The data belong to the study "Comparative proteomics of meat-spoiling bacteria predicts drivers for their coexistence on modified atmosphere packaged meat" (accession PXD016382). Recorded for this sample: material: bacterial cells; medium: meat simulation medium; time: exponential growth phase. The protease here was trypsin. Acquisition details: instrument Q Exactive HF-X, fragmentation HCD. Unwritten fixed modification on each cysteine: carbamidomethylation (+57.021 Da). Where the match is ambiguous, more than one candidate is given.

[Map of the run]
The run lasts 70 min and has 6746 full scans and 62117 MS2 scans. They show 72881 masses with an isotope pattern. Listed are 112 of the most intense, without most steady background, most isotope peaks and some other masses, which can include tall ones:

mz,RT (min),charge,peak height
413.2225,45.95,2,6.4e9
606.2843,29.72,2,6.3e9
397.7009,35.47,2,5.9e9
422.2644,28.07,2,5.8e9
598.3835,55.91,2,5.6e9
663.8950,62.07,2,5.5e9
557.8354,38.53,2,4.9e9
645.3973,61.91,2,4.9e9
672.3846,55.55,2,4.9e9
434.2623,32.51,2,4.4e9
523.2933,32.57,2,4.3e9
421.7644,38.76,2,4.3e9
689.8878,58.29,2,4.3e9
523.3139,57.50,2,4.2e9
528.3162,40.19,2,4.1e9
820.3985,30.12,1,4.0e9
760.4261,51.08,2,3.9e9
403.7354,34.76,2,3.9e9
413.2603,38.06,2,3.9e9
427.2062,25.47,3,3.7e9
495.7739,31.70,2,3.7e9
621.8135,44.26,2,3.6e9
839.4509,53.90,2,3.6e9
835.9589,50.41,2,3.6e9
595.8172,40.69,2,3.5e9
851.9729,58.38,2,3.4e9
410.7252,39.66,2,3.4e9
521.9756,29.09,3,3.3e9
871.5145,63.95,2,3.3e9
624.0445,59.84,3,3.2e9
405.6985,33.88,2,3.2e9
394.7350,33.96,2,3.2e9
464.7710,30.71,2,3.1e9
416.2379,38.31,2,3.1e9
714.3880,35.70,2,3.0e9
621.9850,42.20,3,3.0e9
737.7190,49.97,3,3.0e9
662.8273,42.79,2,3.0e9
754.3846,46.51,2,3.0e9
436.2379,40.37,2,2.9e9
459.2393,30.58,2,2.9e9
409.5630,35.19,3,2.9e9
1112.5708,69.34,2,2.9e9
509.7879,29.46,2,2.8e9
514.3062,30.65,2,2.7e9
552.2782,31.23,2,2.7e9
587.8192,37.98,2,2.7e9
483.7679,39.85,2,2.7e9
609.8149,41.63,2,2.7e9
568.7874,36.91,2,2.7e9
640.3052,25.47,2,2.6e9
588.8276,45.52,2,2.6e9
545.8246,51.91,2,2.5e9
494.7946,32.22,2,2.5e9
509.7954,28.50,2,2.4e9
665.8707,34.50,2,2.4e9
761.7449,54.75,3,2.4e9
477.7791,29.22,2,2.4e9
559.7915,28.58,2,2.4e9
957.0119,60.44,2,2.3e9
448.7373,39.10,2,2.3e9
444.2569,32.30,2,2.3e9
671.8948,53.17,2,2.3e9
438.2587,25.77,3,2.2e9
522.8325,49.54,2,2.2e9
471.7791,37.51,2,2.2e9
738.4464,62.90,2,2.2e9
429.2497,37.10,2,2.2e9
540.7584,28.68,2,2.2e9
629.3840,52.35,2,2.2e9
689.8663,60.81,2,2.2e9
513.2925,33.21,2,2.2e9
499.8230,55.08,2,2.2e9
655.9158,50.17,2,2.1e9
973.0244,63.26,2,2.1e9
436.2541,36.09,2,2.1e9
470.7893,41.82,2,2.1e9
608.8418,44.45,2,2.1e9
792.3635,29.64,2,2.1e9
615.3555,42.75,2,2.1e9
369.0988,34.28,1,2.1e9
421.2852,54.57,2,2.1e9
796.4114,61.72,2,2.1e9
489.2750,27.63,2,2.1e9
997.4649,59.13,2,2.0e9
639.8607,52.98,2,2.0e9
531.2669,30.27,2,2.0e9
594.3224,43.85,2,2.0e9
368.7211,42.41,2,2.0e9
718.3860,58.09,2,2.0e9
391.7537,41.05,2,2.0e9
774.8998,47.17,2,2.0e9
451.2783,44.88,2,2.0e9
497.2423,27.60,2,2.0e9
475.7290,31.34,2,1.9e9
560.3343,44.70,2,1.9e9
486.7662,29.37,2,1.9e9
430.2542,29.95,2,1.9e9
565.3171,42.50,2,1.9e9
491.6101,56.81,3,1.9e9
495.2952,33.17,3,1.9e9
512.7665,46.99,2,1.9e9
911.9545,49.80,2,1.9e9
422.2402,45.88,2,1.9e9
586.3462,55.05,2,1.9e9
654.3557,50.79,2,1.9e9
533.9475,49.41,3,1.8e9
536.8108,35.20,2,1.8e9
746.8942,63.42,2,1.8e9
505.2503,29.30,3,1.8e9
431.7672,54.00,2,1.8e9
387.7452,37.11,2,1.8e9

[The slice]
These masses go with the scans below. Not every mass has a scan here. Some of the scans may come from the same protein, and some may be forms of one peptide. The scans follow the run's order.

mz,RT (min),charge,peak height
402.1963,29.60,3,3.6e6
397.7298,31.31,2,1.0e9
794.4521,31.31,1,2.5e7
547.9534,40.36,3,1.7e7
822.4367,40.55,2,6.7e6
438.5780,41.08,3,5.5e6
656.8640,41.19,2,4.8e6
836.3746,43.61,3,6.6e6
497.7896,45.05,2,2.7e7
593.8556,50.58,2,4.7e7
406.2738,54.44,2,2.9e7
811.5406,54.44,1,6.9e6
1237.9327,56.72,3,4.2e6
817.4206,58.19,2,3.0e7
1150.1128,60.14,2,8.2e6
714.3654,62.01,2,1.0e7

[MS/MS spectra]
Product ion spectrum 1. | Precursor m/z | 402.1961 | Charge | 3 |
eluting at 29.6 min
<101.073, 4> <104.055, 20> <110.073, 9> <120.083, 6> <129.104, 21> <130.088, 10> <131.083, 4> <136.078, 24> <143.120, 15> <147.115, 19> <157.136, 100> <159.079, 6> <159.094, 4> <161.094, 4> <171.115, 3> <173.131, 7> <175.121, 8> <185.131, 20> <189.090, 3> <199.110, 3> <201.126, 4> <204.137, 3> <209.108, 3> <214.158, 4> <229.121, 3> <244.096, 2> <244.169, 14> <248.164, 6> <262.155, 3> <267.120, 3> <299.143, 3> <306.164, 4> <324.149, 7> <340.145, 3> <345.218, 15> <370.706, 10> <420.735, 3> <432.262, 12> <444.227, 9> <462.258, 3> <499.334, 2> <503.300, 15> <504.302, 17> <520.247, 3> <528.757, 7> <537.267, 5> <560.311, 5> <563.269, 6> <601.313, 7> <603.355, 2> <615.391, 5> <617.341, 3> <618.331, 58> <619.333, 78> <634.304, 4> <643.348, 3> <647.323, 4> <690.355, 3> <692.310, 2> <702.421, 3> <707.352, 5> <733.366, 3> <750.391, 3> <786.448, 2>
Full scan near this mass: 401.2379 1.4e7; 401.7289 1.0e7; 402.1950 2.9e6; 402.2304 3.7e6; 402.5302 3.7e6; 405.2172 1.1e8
Peaks accounted for: y1 147.115, y2 248.164, y3 345.218, y6 750.391, y7^2+ 444.227, y8^2+ 537.267, y1-18 129.104, y1-17 130.088, y6-17 733.366, y8-17^2+ 528.757, b5-18^2+ 340.145, Imm-Q 101.073, Imm-M 104.055, Imm-H 110.073, Imm-Y 136.078, Imm-W 159.094
What it could be:
  MWHQNYPTK: secure
From: Methionine gamma-lyase family protein (MX635_10735, A0AAW8RF83)

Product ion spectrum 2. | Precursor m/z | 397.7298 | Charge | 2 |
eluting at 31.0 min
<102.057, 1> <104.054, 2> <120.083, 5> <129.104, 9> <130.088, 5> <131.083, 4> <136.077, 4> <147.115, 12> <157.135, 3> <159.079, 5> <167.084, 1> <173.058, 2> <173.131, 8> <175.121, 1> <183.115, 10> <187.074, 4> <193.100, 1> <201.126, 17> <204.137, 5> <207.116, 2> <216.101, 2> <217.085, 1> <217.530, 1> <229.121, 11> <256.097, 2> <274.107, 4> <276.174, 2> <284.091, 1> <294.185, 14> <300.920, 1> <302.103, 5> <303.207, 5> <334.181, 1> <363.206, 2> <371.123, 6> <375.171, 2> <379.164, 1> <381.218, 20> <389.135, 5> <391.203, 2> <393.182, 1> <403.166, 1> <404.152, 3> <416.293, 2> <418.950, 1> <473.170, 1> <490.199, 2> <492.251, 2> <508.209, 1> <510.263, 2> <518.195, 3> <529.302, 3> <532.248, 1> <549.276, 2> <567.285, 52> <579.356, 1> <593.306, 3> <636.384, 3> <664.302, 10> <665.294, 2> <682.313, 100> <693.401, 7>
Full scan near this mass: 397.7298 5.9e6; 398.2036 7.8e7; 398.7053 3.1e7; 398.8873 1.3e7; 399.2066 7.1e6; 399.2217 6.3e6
Peaks accounted for: y1 147.115, y2 204.137, y3 303.207, y4 416.293, y5 579.356, y6 636.384, y7 693.401, b2 159.079, b3 216.101, b4 379.164, b5 492.251, y1-18 129.104, y1-17 130.088, a2 131.083, Imm-Y 136.077
What it could be:
  TGGYIVGK: probable
From: Methionine gamma-lyase family protein (MX635_10735, A0AAW8RF83)
Probable co-eluting peptide: IDGESFK [z=2] - b2 229.121, y2 294.185, y3 381.218, y4 510.263, y5 567.285, y6 682.313

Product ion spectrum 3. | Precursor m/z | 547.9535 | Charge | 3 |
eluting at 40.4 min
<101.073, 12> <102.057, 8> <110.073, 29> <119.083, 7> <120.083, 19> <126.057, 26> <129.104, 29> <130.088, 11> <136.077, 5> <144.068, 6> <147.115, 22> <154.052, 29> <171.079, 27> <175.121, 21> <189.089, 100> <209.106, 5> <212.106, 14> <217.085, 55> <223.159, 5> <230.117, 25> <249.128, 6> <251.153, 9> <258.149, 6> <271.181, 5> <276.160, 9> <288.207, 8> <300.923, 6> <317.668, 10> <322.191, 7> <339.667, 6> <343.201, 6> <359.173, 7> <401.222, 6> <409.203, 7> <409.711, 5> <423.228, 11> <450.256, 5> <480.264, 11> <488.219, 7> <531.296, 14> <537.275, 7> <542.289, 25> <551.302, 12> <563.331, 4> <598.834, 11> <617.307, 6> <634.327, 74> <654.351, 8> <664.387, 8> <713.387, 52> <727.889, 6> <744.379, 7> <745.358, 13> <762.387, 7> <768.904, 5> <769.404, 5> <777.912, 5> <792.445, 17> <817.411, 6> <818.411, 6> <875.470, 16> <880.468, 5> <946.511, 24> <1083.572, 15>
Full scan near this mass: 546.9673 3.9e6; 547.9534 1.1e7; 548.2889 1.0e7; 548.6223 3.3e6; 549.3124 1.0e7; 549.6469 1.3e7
Peaks accounted for: y1 147.115, y2 276.160, y3 423.228, y4 537.275, y5 634.327, y5^2+ 317.668, y6 762.387, y7 875.470, y8 946.511, y9 1083.572, y9^2+ 542.289, y10^2+ 598.834, y12^2+ 713.387, y13^2+ 777.912, b2 217.085, b8 880.468, y1-18 129.104, y1-17 130.088, y2-18 258.149, y5-17 617.307, y6-18 744.379, y6-17 745.358, y11-17^2+ 654.351, y13-18^2+ 768.904, y13-17^2+ 769.404, b6-18^2+ 339.667, a2 189.089, internal HA 209.106, internal PN 212.106, internal LH-28 223.159, internal TQ 230.117, internal LH 251.153, internal LHA 322.191, internal TQL 343.201, internal PNF 359.173, internal TQLH 480.264, internal PNFE 488.219, Imm-Q 101.073, Imm-E 102.057, Imm-H 110.073, Imm-F 120.083
What it could be:
  SETQLHALQPNFEK: secure
From: Phenazine biosynthesis protein PhzF (CKN69_03265, A0A7Z8D049)

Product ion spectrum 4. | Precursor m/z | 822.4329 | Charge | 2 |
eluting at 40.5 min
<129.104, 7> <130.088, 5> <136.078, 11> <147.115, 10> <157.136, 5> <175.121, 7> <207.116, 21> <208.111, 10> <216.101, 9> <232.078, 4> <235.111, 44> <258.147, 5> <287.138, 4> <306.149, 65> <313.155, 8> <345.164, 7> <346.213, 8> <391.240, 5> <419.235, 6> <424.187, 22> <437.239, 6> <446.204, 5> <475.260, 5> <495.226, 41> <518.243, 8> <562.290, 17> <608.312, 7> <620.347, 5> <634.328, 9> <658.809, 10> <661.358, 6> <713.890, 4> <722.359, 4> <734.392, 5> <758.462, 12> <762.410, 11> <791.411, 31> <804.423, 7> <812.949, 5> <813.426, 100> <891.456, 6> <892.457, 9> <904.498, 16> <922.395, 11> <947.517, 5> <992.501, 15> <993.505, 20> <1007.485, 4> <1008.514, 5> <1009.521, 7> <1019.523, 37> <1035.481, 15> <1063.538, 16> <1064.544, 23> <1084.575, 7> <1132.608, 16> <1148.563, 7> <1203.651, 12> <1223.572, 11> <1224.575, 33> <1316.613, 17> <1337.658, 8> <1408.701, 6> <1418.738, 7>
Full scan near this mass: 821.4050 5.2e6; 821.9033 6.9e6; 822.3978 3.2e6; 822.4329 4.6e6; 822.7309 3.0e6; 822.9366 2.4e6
Peaks accounted for: none
What it could be: no confident match

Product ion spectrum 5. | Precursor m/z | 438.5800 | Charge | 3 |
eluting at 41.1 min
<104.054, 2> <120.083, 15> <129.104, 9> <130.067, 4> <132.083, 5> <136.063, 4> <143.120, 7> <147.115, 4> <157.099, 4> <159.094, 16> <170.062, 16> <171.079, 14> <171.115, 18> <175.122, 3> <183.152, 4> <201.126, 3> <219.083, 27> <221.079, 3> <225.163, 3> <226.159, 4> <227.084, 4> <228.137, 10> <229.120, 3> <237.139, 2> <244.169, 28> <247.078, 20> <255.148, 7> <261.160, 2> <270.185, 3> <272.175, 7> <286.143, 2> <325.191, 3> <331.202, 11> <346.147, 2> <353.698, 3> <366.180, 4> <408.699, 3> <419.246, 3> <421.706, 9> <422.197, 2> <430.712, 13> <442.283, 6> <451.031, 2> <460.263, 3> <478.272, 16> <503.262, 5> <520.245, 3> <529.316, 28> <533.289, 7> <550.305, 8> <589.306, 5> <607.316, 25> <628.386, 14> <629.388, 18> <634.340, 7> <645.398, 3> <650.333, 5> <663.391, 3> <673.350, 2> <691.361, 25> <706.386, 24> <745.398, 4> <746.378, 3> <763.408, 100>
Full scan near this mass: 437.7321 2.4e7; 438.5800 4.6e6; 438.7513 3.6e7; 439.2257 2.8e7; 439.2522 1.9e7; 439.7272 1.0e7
Peaks accounted for: y1 147.115, y2 261.160, y4 503.262, y5 650.333, y6 763.408, y10^2+ 607.316, b2 237.139, b3 366.180, b5 550.305, b6 663.391, y1-18 129.104, y6-17 746.378, Imm-F 120.083
What it could be:
  VHEIALFNQNK as its M+1 isotope: secure
From: Methionine gamma-lyase family protein (MX635_10735, A0AAW8RF83)

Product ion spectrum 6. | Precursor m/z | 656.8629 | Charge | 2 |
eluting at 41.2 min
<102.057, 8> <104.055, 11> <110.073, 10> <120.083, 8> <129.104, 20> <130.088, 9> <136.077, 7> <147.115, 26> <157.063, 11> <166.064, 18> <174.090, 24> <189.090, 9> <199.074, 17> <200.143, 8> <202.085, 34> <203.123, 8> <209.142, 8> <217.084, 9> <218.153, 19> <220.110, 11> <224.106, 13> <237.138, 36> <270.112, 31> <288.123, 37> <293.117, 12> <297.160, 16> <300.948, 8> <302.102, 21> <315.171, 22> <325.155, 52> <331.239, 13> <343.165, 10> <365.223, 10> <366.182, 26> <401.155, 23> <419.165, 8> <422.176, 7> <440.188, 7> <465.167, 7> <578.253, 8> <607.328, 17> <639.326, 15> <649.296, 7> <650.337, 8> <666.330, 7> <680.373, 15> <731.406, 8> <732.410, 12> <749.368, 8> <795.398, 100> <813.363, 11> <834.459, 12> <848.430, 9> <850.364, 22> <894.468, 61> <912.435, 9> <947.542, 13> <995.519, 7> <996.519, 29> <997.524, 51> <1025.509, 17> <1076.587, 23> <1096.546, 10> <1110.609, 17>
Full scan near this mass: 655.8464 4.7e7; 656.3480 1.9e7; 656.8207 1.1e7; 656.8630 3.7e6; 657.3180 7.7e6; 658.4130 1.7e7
Peaks accounted for: y1 147.115, y5 650.337, y7 834.459, y8 947.542, y9 1076.587, y10^2+ 607.328, b2 237.138, b3 366.182, y1-18 129.104, y1-17 130.088, a2 209.142, Imm-E 102.057, Imm-H 110.073, Imm-F 120.083
What it could be:
  VHEIALFNQNK: secure
From: Methionine gamma-lyase family protein (MX635_10735, A0AAW8RF83)
Probable co-eluting peptide: ESAMVNGYELAK [z=2] - b2 217.084, y2 218.153, b3 288.123, y3 331.239, b4 419.165, y6 680.373

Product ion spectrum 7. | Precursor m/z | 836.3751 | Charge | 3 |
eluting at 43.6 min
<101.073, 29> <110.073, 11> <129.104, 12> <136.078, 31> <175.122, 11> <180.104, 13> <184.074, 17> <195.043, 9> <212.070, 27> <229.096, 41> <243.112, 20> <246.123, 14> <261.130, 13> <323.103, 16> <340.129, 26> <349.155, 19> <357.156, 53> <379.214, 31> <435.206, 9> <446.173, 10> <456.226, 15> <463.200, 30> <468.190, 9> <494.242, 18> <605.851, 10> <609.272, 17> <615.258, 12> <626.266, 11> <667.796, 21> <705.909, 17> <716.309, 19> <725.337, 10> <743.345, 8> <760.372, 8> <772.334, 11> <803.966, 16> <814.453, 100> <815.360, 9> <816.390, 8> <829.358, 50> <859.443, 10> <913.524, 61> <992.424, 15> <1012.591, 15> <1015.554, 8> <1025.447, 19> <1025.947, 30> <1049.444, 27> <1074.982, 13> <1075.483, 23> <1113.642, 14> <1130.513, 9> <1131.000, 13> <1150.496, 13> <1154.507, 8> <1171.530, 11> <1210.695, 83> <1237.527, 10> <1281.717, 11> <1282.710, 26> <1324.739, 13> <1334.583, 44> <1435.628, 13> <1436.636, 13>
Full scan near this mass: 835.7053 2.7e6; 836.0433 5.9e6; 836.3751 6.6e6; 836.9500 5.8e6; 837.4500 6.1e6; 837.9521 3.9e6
Peaks accounted for: y1 175.122, y3 379.214, y4 494.242, y5 609.272, y6 772.334, y7 829.358, y8 992.424, y9 1049.444, y10 1150.496, y11 1237.527, y12 1334.583, y12^2+ 667.796, y13 1435.628, y18^2+ 1025.447, y19^2+ 1074.982, b2 229.096, b3 357.156, b4 456.226, b10 1171.530, b2-17 212.070, b3-17 340.129, b10-17 1154.507, internal NQ 243.112, internal SDQH 468.190, Imm-Q 101.073, Imm-H 110.073, Imm-Y 136.078, y18^2+ isotope 1025.947, y19^2+ isotope 1075.483, y13 isotope 1436.636
What it could be:
  NNQVSDQHFTPSTGYGYDDFGR as its M+2 isotope: secure
From: Methionine gamma-lyase family protein (MX635_10735, A0AAW8RF83)

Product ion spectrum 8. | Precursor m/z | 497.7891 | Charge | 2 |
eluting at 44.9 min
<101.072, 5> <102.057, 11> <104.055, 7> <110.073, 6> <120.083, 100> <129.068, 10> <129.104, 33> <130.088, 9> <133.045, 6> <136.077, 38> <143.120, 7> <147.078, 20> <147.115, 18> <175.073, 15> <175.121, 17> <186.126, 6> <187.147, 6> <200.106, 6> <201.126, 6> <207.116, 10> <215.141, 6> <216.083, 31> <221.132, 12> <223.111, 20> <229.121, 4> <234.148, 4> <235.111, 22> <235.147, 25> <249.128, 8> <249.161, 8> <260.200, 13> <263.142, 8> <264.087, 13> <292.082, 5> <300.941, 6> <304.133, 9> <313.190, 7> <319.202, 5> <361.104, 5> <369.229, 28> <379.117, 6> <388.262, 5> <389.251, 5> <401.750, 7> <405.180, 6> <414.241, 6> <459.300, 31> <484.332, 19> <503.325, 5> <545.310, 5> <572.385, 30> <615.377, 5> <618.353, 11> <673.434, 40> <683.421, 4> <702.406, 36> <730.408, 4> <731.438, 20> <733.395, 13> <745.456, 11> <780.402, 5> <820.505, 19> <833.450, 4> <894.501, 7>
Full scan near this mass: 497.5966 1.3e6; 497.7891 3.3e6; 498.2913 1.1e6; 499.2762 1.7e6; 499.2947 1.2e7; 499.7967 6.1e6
Peaks accounted for: y1 147.115, y2 260.200, y3 388.262, y4 459.300, y5 572.385, y6 673.434, y7 820.505, b2 175.073, y1-18 129.104, y1-17 130.088, y7-18^2+ 401.750, b3-18 304.133, b4-18 405.180, a2 147.078, internal IAQ 313.190, internal TIAQ 414.241, Imm-Q 101.072, Imm-F 120.083
What it could be:
  SSFTIAQIK: secure
From: Methionine gamma-lyase family protein (MX635_10735, A0AAW8RF83)
Probable co-eluting peptide: CMSMPLVR [z=2] - y1 175.121, b2 292.082, b3 379.117, y4 484.332, y5 615.377, y6 702.406, y7 833.450

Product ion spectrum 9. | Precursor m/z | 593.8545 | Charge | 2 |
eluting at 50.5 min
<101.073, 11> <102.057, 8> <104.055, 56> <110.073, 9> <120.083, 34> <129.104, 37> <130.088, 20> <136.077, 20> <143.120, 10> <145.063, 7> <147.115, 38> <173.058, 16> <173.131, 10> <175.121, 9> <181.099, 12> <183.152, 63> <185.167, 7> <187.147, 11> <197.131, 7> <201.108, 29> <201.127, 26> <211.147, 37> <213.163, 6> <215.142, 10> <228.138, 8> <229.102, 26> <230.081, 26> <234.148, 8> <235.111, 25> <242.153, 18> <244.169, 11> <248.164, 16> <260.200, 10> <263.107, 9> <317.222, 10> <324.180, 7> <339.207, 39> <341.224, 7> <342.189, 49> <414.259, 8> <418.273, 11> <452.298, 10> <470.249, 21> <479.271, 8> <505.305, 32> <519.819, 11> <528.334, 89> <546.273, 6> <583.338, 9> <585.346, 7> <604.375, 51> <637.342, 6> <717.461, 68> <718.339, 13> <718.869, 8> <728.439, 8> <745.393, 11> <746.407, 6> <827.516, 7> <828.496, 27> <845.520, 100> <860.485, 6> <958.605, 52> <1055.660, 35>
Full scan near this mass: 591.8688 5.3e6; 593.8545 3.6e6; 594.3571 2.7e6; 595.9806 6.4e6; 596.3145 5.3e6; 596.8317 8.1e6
Peaks accounted for: y1 147.115, y2 260.200, y3 317.222, y4 418.273, y5 505.305, y6 604.375, y7 717.461, y8 845.520, y9 958.605, y10 1055.660, y10^2+ 528.334, b2 229.102, b3 342.189, b4 470.249, b5 583.338, y1-18 129.104, y1-17 130.088, y8-18 827.516, y8-17 828.496, y8-18^2+ 414.259, y10-17^2+ 519.819, b3-18 324.180, a2 201.108, p-17^2+ 585.346, internal PI-28 183.152, internal IV-28 185.167, internal PI 211.147, internal IV 213.163, internal IQ 242.153, internal PIQ 339.207, internal QIV 341.224, Imm-Q 101.073, Imm-M 104.055
What it could be:
  MPIQIVSTGLK: secure
From: Phenazine biosynthesis protein PhzF (CKN69_03265, A0A7Z8D049)

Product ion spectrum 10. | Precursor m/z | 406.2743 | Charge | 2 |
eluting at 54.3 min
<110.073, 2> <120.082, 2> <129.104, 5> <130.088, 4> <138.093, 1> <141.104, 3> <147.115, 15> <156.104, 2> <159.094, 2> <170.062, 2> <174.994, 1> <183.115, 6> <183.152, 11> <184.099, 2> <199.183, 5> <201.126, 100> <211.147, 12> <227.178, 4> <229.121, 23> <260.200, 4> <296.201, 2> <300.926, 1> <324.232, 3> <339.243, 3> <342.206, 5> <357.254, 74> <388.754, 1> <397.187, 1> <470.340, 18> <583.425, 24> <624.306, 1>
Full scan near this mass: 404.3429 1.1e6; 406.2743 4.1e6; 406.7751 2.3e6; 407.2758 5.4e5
Peaks accounted for: y1 147.115, y2 260.200, y3 357.254, y4 470.340, y5 583.425, b2 229.121, b3 342.206, y1-18 129.104, y1-17 130.088, y3-18 339.243, a2 201.126, internal IP-28 183.152, internal LL-28 199.183, internal IP 211.147, internal LL 227.178, internal LIP 324.232
What it could be:
  DLLIPIK: secure
From: Phenazine biosynthesis protein PhzF (CKN69_03265, A0A7Z8D049)

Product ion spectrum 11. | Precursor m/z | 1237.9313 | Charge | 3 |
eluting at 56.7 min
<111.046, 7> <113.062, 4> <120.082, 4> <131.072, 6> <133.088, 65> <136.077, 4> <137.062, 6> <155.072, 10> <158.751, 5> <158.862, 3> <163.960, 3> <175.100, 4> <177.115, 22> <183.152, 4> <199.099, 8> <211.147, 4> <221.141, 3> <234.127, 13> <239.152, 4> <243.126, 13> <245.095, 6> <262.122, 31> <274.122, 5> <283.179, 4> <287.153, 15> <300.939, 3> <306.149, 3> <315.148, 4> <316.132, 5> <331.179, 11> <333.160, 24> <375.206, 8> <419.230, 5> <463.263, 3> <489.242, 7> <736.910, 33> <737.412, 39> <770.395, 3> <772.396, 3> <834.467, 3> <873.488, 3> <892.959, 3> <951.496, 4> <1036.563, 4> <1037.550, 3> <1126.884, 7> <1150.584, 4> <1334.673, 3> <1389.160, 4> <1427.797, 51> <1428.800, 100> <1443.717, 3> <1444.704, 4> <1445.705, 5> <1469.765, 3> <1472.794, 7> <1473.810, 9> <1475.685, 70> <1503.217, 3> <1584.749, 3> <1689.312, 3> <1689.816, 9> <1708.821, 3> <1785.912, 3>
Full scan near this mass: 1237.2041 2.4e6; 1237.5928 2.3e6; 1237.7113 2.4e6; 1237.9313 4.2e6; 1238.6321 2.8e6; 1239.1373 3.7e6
Peaks accounted for: y7 873.488, y8 1036.563, y12^2+ 772.396, y15^2+ 892.959, y30^2+ 1689.312, b2 262.122, b3 333.160, b2-17 245.095, b3-18 315.148, b3-17 316.132, a2 234.127, Imm-F 120.082, Imm-Y 136.077, y30^2+ isotope 1689.816
What it could be:
  NFAPLYDINEESATGTSN[Deamidated]GALACYLYQQNDLKK as its M+2 isotope: uncertain
  NFAPLYDIN[Deamidated]EESATGTSNGALACYLYQQNDLKK as its M+2 isotope: outside chance
From: Phenazine biosynthesis protein PhzF (CKN69_03265, A0A7Z8D049), if the peptide is right

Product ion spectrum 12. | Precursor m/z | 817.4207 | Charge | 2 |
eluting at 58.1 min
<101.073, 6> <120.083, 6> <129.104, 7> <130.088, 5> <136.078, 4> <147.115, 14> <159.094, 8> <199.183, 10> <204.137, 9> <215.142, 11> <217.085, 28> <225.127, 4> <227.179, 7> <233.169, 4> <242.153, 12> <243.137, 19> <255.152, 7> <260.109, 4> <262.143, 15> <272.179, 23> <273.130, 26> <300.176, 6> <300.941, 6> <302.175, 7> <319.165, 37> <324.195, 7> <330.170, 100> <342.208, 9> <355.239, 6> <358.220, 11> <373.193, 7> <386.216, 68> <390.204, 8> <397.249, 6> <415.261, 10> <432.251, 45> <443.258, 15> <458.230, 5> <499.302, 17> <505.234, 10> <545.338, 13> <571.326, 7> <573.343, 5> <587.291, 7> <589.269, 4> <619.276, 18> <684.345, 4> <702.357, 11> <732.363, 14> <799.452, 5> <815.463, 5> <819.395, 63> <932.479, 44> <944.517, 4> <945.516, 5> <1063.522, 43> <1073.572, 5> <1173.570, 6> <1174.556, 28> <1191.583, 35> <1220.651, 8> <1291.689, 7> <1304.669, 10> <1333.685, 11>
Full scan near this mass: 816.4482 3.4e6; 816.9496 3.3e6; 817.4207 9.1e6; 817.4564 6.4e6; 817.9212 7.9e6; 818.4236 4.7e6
Peaks accounted for: y1 147.115, y2 262.143, y3 390.204, y4 505.234, y5 619.276, y6 732.363, y7 819.395, y8 932.479, y9 1063.522, y10 1191.583, y11 1304.669, b2 217.085, b3 330.170, b4 443.258, b6 702.357, y1-18 129.104, y1-17 130.088, y8-17^2+ 458.230, y10-18 1173.570, y10-17 1174.556, y10-18^2+ 587.291, b6-18 684.345, a3 302.175, a4 415.261, internal LI-28 199.183, internal LI 227.179, internal IQ 242.153, internal QM 260.109, internal DLI 342.208, internal LIQ 355.239, internal IQM 373.193, Imm-Q 101.073
What it could be:
  TDLIQMISLNDQDK: secure
From: Methionine gamma-lyase family protein (MX635_10735, A0AAW8RF83)

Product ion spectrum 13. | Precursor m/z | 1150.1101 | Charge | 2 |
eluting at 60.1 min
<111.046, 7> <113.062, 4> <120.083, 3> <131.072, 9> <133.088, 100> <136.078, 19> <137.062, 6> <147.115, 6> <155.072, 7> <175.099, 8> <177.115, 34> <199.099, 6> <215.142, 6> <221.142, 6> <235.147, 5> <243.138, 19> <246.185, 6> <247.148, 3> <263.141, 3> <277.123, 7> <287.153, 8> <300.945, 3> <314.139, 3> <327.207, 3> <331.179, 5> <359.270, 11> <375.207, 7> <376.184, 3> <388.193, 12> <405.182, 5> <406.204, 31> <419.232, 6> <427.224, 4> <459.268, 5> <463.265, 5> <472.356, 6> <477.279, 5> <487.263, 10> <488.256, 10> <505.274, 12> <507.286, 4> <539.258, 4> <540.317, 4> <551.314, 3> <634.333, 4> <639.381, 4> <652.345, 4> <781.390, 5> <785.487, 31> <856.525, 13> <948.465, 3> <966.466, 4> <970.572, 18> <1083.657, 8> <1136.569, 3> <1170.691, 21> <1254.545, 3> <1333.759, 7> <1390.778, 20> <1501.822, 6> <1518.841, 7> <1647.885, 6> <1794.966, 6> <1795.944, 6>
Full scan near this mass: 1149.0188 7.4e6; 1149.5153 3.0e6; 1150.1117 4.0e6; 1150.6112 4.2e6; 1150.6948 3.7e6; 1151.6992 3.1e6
Peaks accounted for: y1 147.115, y2 246.185, y3 359.270, y4 472.356, y7 785.487, y8 856.525, y9 970.572, y10 1083.657, y11 1170.691, y12 1333.759, y13 1390.778, y14 1518.841, y15 1647.885, y16 1794.966, b2 243.138, b3 406.204, b4 505.274, b5 652.345, b6 781.390, b8 966.466, y14-17 1501.822, b3-18 388.193, b4-18 487.263, b5-18 634.333, b8-18 948.465, a2 215.142, a4 477.279, internal YV-28 235.147, internal VF 247.148, internal YV 263.141, internal FE 277.123, internal PSE 314.139, internal FEQ 405.182, internal PSEI 427.224, internal YVFE 539.258, internal PSEILV 639.381, Imm-F 120.083, Imm-Y 136.078
What it could be:
  ELYVFEQGYSLNAPSEILVK: secure
From: Phenazine biosynthesis protein PhzF (CKN69_03265, A0A7Z8D049)

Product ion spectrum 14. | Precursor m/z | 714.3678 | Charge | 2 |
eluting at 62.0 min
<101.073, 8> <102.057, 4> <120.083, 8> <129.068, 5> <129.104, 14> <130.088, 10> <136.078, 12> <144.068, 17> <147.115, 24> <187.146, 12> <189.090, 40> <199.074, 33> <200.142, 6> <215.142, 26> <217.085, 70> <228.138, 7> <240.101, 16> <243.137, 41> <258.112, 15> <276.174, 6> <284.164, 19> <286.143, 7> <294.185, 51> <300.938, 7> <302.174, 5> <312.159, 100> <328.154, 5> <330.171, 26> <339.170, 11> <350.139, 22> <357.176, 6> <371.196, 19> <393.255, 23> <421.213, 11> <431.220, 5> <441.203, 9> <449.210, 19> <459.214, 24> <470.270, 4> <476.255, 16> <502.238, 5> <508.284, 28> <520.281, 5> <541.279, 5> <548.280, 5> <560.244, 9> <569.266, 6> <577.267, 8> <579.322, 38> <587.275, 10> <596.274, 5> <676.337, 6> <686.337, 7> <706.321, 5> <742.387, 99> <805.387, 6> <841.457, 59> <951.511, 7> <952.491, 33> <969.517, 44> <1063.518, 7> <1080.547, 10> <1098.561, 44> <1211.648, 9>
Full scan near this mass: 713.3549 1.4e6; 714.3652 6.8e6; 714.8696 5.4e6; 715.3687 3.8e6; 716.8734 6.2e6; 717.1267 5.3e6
Peaks accounted for: y1 147.115, y2 294.185, y3 393.255, y4 508.284, y5 579.322, y6 742.387, y7 841.457, y8 969.517, y9 1098.561, y10 1211.648, b2 217.085, b3 330.171, b4 459.214, b5 587.275, y1-18 129.104, y1-17 130.088, y2-18 276.174, y8-18 951.511, y8-17 952.491, y8-18^2+ 476.255, y9-18 1080.547, b2-18 199.074, b3-18 312.159, b4-18 441.203, b5-18 569.266, a2 189.090, a3 302.174, a4 431.220, internal TL-28 187.146, internal QV-28 200.142, internal TL 215.142, internal QV 228.138, internal EQ-18 240.101, internal LE 243.137, internal EQ 258.112, internal ADV 286.143, internal YAD 350.139, internal LEQ 371.196, internal VYAD 449.210, internal LEQV 470.270, Imm-Q 101.073, Imm-E 102.057, Imm-F 120.083, Imm-Y 136.078
What it could be:
  DTLEQVYADVFK: secure
From: Methionine gamma-lyase family protein (MX635_10735, A0AAW8RF83)

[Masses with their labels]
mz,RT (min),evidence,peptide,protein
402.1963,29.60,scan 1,MWHQNYPTK,Methionine gamma-lyase family protein (A0AAW8RF83)
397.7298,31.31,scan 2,TGGYIVGK,Methionine gamma-lyase family protein (A0AAW8RF83)
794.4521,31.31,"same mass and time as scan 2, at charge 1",TGGYIVGK,Methionine gamma-lyase family protein (A0AAW8RF83)
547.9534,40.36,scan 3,SETQLHALQPNFEK,Phenazine biosynthesis protein PhzF (A0A7Z8D049)
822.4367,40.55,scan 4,not assigned,-
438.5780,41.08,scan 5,VHEIALFNQNK as its M+1 isotope,Methionine gamma-lyase family protein (A0AAW8RF83)
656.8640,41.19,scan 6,VHEIALFNQNK,Methionine gamma-lyase family protein (A0AAW8RF83)
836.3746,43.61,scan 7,NNQVSDQHFTPSTGYGYDDFGR as its M+2 isotope,Methionine gamma-lyase family protein (A0AAW8RF83)
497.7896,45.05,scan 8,SSFTIAQIK,Methionine gamma-lyase family protein (A0AAW8RF83)
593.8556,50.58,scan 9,MPIQIVSTGLK,Phenazine biosynthesis protein PhzF (A0A7Z8D049)
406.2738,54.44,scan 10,DLLIPIK,Phenazine biosynthesis protein PhzF (A0A7Z8D049)
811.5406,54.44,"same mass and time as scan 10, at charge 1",DLLIPIK,Phenazine biosynthesis protein PhzF (A0A7Z8D049)
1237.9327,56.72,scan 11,NFAPLYDINEESATGTSN[Deamidated]GALACYLYQQNDLKK as its M+2 isotope (only a guess),"Phenazine biosynthesis protein PhzF (A0A7Z8D049), if the peptide is right"
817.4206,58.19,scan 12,TDLIQMISLNDQDK,Methionine gamma-lyase family protein (A0AAW8RF83)
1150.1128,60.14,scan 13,ELYVFEQGYSLNAPSEILVK,Phenazine biosynthesis protein PhzF (A0A7Z8D049)
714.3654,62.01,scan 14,DTLEQVYADVFK,Methionine gamma-lyase family protein (A0AAW8RF83)

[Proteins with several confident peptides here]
- Scans 1, 2, 5, 6, 7, 8, 12 and 14: 7 peptides of Methionine gamma-lyase family protein (MX635_10735, A0AAW8RF83). These scans cover residues 2-10, 29-39, 46-79, 181-189, 242-249 and 320-333 of its 416 residues.
- Scans 3, 9, 10 and 13: 4 peptides of Phenazine biosynthesis protein PhzF (CKN69_03265, A0A7Z8D049). These scans cover residues 144-175 and 235-254 of its 282 residues. Scan 11 may belong here too.